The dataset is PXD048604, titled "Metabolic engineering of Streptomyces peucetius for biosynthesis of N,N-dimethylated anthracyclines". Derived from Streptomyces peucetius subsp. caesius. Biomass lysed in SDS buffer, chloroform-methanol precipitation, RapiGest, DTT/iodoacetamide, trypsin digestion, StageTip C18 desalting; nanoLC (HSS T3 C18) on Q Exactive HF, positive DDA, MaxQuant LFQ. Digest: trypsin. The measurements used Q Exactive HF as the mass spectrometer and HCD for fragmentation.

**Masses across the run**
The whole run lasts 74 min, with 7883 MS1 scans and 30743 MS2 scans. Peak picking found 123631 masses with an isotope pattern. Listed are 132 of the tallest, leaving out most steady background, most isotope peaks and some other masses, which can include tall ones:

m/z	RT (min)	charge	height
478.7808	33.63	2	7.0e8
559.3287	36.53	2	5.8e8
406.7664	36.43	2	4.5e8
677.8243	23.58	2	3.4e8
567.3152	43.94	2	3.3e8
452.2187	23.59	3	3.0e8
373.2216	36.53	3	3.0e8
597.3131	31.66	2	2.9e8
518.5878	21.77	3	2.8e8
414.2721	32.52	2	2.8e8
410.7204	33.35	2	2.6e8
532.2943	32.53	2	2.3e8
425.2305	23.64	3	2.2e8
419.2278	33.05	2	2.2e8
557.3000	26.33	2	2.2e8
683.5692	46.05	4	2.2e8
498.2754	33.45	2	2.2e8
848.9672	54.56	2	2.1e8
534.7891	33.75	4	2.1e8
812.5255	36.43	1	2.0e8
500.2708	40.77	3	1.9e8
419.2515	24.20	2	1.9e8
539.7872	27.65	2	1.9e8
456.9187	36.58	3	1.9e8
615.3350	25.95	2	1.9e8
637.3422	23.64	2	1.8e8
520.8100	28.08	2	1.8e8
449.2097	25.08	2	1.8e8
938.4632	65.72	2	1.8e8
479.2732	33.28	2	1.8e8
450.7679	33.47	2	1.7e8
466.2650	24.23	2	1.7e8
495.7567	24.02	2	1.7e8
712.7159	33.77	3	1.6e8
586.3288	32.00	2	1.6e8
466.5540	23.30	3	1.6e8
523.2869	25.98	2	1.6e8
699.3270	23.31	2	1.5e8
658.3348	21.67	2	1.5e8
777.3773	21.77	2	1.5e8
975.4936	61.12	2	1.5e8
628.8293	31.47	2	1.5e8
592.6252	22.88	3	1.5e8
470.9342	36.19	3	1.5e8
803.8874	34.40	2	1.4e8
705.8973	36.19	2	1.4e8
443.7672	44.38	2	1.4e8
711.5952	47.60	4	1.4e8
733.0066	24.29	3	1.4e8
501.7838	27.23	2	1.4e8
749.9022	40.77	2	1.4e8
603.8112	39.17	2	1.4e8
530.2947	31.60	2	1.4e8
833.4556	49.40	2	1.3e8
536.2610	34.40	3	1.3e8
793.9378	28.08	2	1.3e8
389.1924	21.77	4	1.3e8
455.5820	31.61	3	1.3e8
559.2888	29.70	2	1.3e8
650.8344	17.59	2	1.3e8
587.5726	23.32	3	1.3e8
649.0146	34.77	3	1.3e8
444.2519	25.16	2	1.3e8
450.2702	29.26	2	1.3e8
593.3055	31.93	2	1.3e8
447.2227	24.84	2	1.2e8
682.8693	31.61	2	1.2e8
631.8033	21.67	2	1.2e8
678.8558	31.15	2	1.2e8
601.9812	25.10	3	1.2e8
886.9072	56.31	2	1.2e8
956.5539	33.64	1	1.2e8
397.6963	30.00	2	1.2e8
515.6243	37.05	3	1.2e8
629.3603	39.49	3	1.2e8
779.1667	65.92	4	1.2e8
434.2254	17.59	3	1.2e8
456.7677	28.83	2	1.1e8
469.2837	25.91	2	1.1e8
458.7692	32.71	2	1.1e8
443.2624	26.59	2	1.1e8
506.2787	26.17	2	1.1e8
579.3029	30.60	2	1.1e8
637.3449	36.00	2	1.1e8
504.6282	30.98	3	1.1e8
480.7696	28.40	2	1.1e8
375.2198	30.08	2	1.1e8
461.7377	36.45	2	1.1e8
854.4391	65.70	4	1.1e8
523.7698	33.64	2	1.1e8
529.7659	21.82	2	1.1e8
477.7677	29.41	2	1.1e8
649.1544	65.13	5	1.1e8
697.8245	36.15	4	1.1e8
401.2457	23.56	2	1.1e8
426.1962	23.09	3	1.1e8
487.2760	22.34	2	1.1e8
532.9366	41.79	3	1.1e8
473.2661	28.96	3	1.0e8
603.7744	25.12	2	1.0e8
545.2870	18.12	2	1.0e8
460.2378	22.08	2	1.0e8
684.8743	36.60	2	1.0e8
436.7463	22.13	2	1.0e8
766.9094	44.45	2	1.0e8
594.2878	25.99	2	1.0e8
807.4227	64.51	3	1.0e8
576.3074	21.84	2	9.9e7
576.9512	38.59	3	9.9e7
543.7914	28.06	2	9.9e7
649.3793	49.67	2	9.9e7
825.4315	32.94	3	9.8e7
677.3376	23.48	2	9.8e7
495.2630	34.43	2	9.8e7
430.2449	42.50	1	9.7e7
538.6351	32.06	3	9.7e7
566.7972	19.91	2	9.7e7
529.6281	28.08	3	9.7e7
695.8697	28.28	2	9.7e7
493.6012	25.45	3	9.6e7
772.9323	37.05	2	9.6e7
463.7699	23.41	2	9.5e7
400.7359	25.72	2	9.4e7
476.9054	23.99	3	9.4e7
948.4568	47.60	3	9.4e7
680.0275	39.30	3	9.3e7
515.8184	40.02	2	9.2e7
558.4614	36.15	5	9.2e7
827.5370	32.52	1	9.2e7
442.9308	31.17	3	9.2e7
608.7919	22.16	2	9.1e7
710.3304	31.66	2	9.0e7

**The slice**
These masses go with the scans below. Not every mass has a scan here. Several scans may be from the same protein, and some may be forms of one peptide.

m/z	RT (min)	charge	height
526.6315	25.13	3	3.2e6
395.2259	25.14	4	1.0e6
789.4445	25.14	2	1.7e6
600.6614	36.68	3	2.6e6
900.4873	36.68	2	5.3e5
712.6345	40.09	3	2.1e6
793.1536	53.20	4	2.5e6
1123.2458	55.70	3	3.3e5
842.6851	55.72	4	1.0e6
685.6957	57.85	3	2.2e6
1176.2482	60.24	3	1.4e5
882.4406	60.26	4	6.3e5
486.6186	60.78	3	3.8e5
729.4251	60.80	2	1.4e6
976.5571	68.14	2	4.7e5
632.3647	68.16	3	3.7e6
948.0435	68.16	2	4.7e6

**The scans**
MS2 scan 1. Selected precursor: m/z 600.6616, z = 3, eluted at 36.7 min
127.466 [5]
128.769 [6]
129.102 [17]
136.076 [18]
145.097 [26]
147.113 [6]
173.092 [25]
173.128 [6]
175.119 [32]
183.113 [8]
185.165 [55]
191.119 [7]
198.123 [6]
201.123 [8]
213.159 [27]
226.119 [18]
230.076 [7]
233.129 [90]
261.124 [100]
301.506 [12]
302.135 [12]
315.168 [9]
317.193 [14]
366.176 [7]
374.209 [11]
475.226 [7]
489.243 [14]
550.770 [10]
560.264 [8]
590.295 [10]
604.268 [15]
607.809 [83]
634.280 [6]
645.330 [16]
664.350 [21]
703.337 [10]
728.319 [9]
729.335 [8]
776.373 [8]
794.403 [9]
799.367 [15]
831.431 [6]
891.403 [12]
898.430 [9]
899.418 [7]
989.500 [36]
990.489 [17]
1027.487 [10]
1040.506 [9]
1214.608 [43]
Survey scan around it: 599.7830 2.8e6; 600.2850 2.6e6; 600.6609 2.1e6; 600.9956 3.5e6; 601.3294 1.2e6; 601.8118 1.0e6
What each peak is: 175.119: y1 +R; 475.226: y4 +QGD; 604.268: y5 +E; 703.337: y6 +V; 831.431: y7 +K; 989.500: y9 +GT; 1214.608: y11 +PQ; 607.809: y11^2+; 664.350: y12^2+ +I; 794.403: y14^2+ +PY; 213.159: b2 +IV; 550.770: y10-NH3^2+; 185.165: a2; 198.123: PQ-CO internal; 226.119: PQ internal; 233.129: PY-CO internal; 261.124: PY internal; 374.209: PYI internal; 136.076: Y immonium
Suggested sequence: IVPYIPQGTKVEQGDR, 0.99
Probably mixed in: IVVNMGVGDAAR (2+, m/z 601.32): 317.193: y3; 489.243: y5; 645.330: y7; 776.373: y8

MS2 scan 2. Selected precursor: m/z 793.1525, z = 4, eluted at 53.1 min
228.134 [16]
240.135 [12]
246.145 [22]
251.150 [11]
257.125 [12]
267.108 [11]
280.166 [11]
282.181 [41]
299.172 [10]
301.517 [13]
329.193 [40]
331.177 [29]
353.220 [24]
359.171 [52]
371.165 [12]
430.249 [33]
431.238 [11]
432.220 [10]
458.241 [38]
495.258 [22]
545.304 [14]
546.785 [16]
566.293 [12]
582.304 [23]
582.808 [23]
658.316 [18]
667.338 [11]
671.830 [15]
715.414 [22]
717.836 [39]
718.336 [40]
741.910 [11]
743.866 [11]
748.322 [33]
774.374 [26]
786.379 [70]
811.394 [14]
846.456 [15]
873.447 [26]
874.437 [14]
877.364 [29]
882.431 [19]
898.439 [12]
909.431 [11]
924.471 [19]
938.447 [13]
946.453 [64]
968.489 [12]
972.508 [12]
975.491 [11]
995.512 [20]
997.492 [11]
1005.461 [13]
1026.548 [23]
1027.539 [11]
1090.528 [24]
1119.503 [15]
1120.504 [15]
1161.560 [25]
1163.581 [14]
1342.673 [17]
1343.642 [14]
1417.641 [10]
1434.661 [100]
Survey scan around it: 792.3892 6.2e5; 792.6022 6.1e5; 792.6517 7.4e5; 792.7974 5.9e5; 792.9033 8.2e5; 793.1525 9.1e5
What each peak is: 748.322: y6; 877.364: y7 +E; 1005.461: y8 +K; 1119.503: y9 +N; 1434.661: y12 +PAF; 717.836: y12^2+; 946.453: y17^2+; 282.181: b3 +APL; 1417.641: y12-NH3; 359.171: PGGF internal; 458.241: PGGFV internal; 718.336: y12^2+ isotope; 1120.504: y9 isotope
Suggested sequence: APLSGTVTSVEHVPGGFVPAFNKESENNER, 0.60

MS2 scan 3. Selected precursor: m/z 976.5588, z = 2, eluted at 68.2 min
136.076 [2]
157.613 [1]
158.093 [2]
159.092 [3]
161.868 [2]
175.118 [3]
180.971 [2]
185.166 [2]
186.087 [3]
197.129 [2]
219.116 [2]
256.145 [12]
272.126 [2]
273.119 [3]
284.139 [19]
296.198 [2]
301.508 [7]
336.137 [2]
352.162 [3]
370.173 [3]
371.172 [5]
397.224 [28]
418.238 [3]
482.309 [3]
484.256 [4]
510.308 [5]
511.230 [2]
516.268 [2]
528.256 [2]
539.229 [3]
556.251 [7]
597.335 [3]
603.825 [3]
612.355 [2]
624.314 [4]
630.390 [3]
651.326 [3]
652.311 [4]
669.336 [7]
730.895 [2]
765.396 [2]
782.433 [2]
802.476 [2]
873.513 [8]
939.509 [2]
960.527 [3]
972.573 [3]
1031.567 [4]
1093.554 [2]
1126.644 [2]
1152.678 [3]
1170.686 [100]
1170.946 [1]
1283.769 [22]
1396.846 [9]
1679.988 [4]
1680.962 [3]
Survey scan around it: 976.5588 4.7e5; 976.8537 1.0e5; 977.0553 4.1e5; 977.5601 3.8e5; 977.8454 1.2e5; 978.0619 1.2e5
What each peak is: 175.118: y1 +R; 630.390: y6; 802.476: y8 +TA; 873.513: y9 +A; 972.573: y10 +V; 1170.686: y12 +PT; 1283.769: y13 +L; 1396.846: y14 +L; 1679.988: y16 +PW; 186.087: b2 +[Carbamidomethyl]-GA; 273.119: b3 +S; 370.173: b4 +P; 556.251: b5 +W; 669.336: b6 +L; 1152.678: y12-H2O; 352.162: b4-H2O; 651.326: b6-H2O; 158.093: a2; 528.256: a5; 256.145: PW-CO internal; 284.139: PW internal; 371.172: SPW internal; 397.224: PWL internal; 484.256: SPWL internal; 510.308: PWLL internal; 159.092: W immonium
Suggested sequence: [Carbamidomethyl]-GASPWLLPTVATAALSLAR, 0.60

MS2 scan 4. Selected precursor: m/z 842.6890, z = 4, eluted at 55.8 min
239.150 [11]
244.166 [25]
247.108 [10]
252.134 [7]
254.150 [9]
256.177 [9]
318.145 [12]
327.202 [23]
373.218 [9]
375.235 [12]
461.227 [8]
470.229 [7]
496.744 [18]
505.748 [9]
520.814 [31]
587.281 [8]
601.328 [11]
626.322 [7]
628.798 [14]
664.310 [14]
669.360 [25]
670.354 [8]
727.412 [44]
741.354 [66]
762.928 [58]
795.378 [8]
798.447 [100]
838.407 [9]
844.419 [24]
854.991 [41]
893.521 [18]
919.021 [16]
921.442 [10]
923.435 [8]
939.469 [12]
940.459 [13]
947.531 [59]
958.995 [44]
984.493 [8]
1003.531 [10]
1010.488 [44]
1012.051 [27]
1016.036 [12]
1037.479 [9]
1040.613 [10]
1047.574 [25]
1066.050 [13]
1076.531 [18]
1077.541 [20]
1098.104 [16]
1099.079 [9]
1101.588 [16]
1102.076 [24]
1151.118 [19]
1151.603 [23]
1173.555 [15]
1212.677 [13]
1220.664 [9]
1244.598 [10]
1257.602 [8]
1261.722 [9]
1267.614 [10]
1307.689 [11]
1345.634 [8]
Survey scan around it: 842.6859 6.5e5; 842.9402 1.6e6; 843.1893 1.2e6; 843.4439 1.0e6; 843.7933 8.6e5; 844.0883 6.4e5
What each peak is: 375.235: y3 +SLR; 601.328: y5 +PE; 1040.613: y9; 520.814: y9^2+; 727.412: y13^2+; 762.928: y14^2+ +A; 798.447: y15^2+ +A; 854.991: y16^2+ +L; 919.021: y17^2+ +Q; 947.531: y18^2+ +G; 1012.051: y19^2+ +E; 1047.574: y20^2+ +A; 1098.104: y21^2+ +T; 256.177: b2 +VR; 626.322: b6; 741.354: b7 +D; 838.407: b8 +P; 470.229: b9^2+ +T; 1010.488: b10 +A; 505.748: b10^2+; 1173.555: b11 +Y; 587.281: b11^2+; 1345.634: b13 +TA; 1003.531: y19-NH3^2+; 239.150: b2-NH3; 921.442: b9-H2O; 461.227: b9-H2O^2+; 496.744: b10-H2O^2+; 628.798: b12-H2O^2+
Suggested sequence: VRPSDADPTAYTAEGQLAAGQIDAIVRPESLR, 0.99

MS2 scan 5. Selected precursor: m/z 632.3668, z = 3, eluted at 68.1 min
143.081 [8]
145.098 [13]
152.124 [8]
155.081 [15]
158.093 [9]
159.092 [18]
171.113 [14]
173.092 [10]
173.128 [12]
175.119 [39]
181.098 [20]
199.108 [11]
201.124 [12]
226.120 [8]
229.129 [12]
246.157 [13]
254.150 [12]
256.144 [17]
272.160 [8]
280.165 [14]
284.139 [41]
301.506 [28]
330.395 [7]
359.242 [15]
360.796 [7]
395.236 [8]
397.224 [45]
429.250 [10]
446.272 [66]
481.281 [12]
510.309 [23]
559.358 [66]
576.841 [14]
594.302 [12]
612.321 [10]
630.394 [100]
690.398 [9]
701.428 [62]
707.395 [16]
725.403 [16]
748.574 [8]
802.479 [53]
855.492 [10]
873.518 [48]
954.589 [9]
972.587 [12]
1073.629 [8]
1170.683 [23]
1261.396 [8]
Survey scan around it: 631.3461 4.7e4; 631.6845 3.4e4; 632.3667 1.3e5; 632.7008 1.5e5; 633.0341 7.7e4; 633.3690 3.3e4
What each peak is: 175.119: y1 +R; 246.157: y2 +A; 359.242: y3 +L; 446.272: y4 +S; 559.358: y5 +L; 630.394: y6 +A; 701.428: y7 +A; 802.479: y8 +T; 873.518: y9 +A; 972.587: y10 +V; 1073.629: y11 +T; 1170.683: y12 +P; 612.321: b6; 725.403: b7 +L; 158.093: y1-NH3; 229.129: y2-NH3; 429.250: y4-NH3; 855.492: y9-H2O; 954.589: y10-H2O; 576.841: y12-H2O^2+; 594.302: b6-H2O; 707.395: b7-H2O; 143.081: AA internal; 145.098: AT-CO internal; 155.081: AT-H2O internal; 171.113: VA internal; 173.092: AT internal; 173.128: TV-CO internal; 181.098: PT-H2O internal; 199.108: PT internal; 201.124: TV internal; 254.150: TVA-H2O internal; 256.144: PW-CO internal; 272.160: TVA internal; 284.139: PW internal; 397.224: PWL internal; 510.309: PWLL internal; 159.092: W immonium
Suggested sequence: GASPWLLPTVATAALSLAR, 0.99

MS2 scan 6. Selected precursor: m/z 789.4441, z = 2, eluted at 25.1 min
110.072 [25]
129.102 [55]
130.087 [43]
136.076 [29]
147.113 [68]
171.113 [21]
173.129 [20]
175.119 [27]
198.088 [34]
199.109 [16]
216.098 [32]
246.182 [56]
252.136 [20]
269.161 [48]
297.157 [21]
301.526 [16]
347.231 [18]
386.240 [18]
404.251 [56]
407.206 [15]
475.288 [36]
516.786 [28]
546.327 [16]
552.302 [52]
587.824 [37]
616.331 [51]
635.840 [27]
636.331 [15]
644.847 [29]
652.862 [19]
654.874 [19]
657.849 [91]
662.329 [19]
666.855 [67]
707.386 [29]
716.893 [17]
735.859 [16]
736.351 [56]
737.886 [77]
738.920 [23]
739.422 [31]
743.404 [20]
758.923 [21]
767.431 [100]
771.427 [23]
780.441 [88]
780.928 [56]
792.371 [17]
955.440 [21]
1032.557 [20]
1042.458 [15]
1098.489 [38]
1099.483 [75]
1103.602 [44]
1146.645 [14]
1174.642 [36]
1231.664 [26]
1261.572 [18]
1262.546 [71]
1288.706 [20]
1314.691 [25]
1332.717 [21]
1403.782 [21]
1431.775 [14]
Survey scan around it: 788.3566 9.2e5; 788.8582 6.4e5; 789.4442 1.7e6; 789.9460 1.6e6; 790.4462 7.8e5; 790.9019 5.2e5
What each peak is: 147.113: y1 +K; 246.182: y2 +V; 347.231: y3 +T; 404.251: y4 +G; 475.288: y5 +A; 546.327: y6 +A; 654.874: y12^2+; 738.920: y14^2+ +PA; 199.109: b2 +TP; 407.206: b4 +AH; 1032.557: b9; 516.786: b9^2+; 1103.602: b10 +A; 552.302: b10^2+; 1174.642: b11 +A; 587.824: b11^2+; 1231.664: b12 +G; 616.331: b12^2+; 1332.717: b13 +T; 666.855: b13^2+; 1431.775: b14 +V; 129.102: y1-H2O; 130.087: y1-NH3; 386.240: y4-H2O; 252.136: b3-H2O; 1314.691: b13-H2O; 657.849: b13-H2O^2+; 707.386: b14-H2O^2+; 171.113: a2; 1146.645: a11; 1403.782: a14; 780.441: prec-H2O^2+; 780.928: prec-NH3^2+; 110.072: H immonium; 739.422: y14^2+ isotope
Suggested sequence: TPAHIRENLAAGTVK, 0.99

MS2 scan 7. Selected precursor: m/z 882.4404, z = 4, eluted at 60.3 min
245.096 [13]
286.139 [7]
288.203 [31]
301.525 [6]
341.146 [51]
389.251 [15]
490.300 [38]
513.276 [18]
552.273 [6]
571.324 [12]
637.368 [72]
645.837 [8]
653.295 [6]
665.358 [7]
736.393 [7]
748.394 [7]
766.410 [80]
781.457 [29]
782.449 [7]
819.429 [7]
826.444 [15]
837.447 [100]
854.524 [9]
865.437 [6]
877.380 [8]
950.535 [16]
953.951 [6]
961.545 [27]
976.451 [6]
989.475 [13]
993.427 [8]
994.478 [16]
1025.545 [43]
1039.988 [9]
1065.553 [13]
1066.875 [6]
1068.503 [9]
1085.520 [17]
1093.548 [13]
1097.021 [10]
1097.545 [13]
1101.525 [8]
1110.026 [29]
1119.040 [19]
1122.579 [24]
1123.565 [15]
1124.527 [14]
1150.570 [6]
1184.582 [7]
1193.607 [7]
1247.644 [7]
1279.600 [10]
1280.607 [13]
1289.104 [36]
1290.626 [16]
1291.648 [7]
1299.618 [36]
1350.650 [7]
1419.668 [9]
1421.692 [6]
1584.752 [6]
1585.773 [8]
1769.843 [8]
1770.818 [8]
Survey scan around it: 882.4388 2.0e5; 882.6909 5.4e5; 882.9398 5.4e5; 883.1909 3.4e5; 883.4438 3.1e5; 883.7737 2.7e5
What each peak is: 288.203: y2 +LR; 389.251: y3 +T; 490.300: y4 +T; 637.368: y5 +F; 766.410: y6 +E; 837.447: y7 +A; 950.535: y8 +L; 1065.553: y9 +D; 1122.579: y10 +G; 1193.607: y11 +A; 645.837: y12^2+ +P; 826.444: b8; 1085.520: b11 +GSD; 1184.582: b12 +V; 1299.618: b13 +D; 1584.752: b15 +WV; 1769.843: b17 +NA; 953.951: b18^2+ +H; 989.475: b19^2+ +A; 1039.988: b20^2+ +T; 1068.503: b21^2+ +G; 1119.040: b22^2+ +T; 1289.104: b26^2+; 748.394: y6-H2O; 819.429: y7-H2O; 1110.026: b22-H2O^2+; 286.139: IDG internal; 341.146: PAGD internal
Suggested sequence: ALEAGRIDGSDVDWVNAHATGTPAGDLAEFTTLR, 0.99

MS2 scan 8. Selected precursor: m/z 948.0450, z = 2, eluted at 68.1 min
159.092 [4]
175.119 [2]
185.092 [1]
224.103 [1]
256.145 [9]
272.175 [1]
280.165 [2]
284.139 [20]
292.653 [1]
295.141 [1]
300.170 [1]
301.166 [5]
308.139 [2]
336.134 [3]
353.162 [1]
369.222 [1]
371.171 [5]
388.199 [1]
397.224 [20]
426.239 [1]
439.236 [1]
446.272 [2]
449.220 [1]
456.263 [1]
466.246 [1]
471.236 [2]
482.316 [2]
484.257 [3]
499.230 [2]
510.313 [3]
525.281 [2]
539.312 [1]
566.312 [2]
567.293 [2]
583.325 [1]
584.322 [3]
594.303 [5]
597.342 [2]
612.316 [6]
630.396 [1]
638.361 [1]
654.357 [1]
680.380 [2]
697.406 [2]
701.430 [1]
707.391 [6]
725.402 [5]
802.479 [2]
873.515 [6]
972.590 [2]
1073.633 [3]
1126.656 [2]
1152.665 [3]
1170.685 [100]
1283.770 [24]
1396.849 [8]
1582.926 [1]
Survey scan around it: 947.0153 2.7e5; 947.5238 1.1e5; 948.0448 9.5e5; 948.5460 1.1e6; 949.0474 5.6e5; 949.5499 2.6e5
Same neutral mass as scan 5, at another charge and at about the same time. Shared peaks include that scan's y4, y6, y7, y8, y9, y10, y11 and y12.
What each peak is: 175.119: y1 +R; 446.272: y4 +SLA; 630.396: y6 +AL; 701.430: y7 +A; 802.479: y8 +T; 873.515: y9 +A; 972.590: y10 +V; 1073.633: y11 +T; 1170.685: y12 +P; 1283.770: y13 +L; 1396.849: y14 +L; 1582.926: y15 +W; 499.230: b5; 612.316: b6 +L; 725.402: b7 +L; 1152.665: y12-H2O; 295.141: b4-H2O; 594.303: b6-H2O; 707.391: b7-H2O; 471.236: a5; 584.322: a6; 697.406: a7; 185.092: SP internal; 256.145: PW-CO internal; 272.175: WL-CO internal; 284.139: PW internal; 300.170: WL internal; 353.162: SPW-H2O internal; 371.171: SPW internal; 397.224: PWL internal; 484.257: SPWL internal; 159.092: W immonium
Suggested sequence: GASPWLLPTVATAALSLAR, 0.99

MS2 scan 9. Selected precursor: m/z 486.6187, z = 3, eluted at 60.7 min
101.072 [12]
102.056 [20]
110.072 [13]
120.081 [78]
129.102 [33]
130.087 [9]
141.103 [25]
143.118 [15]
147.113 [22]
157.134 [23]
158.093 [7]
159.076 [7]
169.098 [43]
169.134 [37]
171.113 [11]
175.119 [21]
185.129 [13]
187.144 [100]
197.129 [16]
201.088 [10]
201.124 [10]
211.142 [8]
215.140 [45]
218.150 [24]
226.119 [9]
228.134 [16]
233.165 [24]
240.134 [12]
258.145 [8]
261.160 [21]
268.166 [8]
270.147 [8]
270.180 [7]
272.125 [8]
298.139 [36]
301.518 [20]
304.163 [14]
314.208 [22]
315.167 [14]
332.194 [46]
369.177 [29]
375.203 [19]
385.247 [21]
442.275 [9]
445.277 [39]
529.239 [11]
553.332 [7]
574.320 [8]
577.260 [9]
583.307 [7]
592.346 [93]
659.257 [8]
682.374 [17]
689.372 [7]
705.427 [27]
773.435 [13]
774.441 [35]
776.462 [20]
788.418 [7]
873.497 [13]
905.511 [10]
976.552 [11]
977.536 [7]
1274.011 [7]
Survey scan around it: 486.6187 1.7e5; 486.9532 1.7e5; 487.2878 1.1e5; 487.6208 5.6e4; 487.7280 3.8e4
What each peak is: 147.113: y1 +K; 218.150: y2 +A; 332.194: y3 +N; 445.277: y4 +L; 592.346: y5 +F; 705.427: y6 +I; 776.462: y7 +A; 905.511: y8 +E; 976.552: y9 +A; 215.140: b2 +TL; 314.208: b3 +V; 385.247: b4 +A; 553.332: b6 +PA; 682.374: b7 +E; 129.102: y1-H2O; 130.087: y1-NH3; 201.124: y2-NH3; 315.167: y3-NH3; 197.129: b2-H2O; 187.144: a2; 141.103: AP-CO internal; 143.118: VA-CO internal; 157.134: AI-CO internal; 169.098: AP internal; 171.113: VA internal; 185.129: AI internal; 201.088: AE internal; 228.134: LN internal; 233.165: IF-CO internal; 240.134: APA internal; 261.160: IF internal; 268.166: VAP internal; 272.125: AEA internal; 298.139: PAE internal; 369.177: APAE internal; 375.203: FLN internal; 102.056: E immonium; 120.081: F immonium
Suggested sequence: TLVAPAEAIFLNAK, 0.99

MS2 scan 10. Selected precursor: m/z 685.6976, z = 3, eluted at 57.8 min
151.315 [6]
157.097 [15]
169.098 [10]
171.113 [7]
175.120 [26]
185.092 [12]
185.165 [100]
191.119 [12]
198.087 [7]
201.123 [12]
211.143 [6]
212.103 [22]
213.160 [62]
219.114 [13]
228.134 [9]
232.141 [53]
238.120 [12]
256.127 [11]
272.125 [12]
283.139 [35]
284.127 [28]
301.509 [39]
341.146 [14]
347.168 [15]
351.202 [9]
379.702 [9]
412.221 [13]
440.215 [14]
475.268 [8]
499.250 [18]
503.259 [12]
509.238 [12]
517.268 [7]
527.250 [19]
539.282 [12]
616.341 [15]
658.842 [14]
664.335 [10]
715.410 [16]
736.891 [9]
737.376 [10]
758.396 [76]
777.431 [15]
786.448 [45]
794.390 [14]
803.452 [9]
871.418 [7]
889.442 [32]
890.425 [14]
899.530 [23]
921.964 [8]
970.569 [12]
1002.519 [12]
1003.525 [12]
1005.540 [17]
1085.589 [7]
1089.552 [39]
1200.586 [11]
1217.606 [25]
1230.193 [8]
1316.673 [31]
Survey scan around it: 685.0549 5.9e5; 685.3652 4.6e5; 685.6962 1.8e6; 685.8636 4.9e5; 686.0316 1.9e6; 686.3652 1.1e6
What each peak is: 175.120: y1 +R; 232.141: y2 +G; 347.168: y3 +D; 475.268: y4 +K; 758.396: y6 +PW; 379.702: y6^2+; 889.442: y7 +M; 1002.519: y8 +I; 1089.552: y9 +S; 1217.606: y10 +Q; 1316.673: y11 +V; 658.842: y11^2+; 736.891: y13^2+ +GV; 921.964: y17^2+; 213.160: b2 +VI; 871.418: y7-H2O; 1200.586: y10-NH3; 185.165: a2; 157.097: GV internal; 169.098: PA internal; 185.092: SP internal; 201.123: IS internal; 228.134: VQ internal; 272.125: DGV internal; 284.127: PAD internal; 341.146: PADG internal; 440.215: PADGV internal; 539.282: PADGVV internal; 1003.525: y8 isotope
Suggested sequence: VISPADGVVQSIMPWKDGR, 0.99

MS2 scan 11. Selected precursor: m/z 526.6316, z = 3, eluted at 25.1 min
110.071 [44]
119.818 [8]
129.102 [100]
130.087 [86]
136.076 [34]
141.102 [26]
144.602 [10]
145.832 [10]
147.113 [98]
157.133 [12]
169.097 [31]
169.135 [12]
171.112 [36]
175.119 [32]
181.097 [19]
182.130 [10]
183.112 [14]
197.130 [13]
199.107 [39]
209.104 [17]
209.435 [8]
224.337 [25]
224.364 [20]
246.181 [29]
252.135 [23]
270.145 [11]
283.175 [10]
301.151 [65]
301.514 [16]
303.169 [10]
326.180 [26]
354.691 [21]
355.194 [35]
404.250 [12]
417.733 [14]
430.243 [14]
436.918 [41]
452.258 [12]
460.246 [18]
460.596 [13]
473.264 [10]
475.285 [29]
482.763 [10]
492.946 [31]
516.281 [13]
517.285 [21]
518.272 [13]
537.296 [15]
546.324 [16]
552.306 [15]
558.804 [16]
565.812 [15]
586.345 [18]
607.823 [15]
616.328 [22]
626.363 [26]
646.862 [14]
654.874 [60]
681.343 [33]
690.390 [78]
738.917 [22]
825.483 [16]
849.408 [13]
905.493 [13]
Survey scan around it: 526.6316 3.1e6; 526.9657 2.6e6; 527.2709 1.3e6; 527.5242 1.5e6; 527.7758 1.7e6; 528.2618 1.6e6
The same neutral mass as scan 6, at another charge and at about the same time. The peaks in common include scan 6's b12^2+, y1, y2, y4, y5, y6, y12^2+ and y14^2+.
What each peak is: 147.113: y1 +K; 246.181: y2 +V; 404.250: y4 +GT; 475.285: y5 +A; 546.324: y6 +A; 586.345: y11^2+; 654.874: y12^2+ +H; 436.918: y12^3+; 690.390: y13^2+ +A; 460.596: y13^3+; 738.917: y14^2+ +P; 492.946: y14^3+; 199.107: b2 +TP; 270.145: b3 +A; 460.246: b8^2+; 552.306: b10^2+ +LA; 616.328: b12^2+ +AG; 129.102: y1-H2O; 130.087: y1-NH3; 181.097: b2-H2O; 252.135: b3-H2O; 607.823: b12-NH3^2+; 171.112: a2; 141.102: PA-CO internal; 169.097: PA internal; 209.104: AH internal; 301.151: AAGT internal; 110.071: H immonium
Suggested sequence: TPAHIRENLAAGTVK, 0.99

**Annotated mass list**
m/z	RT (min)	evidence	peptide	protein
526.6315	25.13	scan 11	TPAHIRENLAAGTVK	-
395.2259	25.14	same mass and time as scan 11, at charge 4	TPAHIRENLAAGTVK	-
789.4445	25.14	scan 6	TPAHIRENLAAGTVK	-
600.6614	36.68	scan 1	IVPYIPQGTKVEQGDR	psd
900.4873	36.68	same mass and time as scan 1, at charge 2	IVPYIPQGTKVEQGDR	psd
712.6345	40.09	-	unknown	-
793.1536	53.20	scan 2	APLSGTVTSVEHVPGGFVPAFNKESENNER (uncertain)	psd, if the peptide is right
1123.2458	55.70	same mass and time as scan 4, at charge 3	VRPSDADPTAYTAEGQLAAGQIDAIVRPESLR	-
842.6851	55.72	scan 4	VRPSDADPTAYTAEGQLAAGQIDAIVRPESLR	-
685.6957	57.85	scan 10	VISPADGVVQSIMPWKDGR	psd
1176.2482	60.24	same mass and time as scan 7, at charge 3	ALEAGRIDGSDVDWVNAHATGTPAGDLAEFTTLR	-
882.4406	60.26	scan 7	ALEAGRIDGSDVDWVNAHATGTPAGDLAEFTTLR	-
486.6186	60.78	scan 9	TLVAPAEAIFLNAK	-
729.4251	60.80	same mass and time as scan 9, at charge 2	TLVAPAEAIFLNAK	-
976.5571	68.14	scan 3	[Carbamidomethyl]-GASPWLLPTVATAALSLAR (uncertain)	psd, if the peptide is right
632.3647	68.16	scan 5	GASPWLLPTVATAALSLAR	psd
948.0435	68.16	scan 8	GASPWLLPTVATAALSLAR	psd

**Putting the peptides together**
- Scans 1, 5, 8 and 10: 3 peptides of Phosphatidylserine decarboxylase proenzyme (psd, A0ABY6II08). These scans cover residues 21-39, 76-94 and 165-180 of its 218 residues. Scans 2 and 3 may belong here too.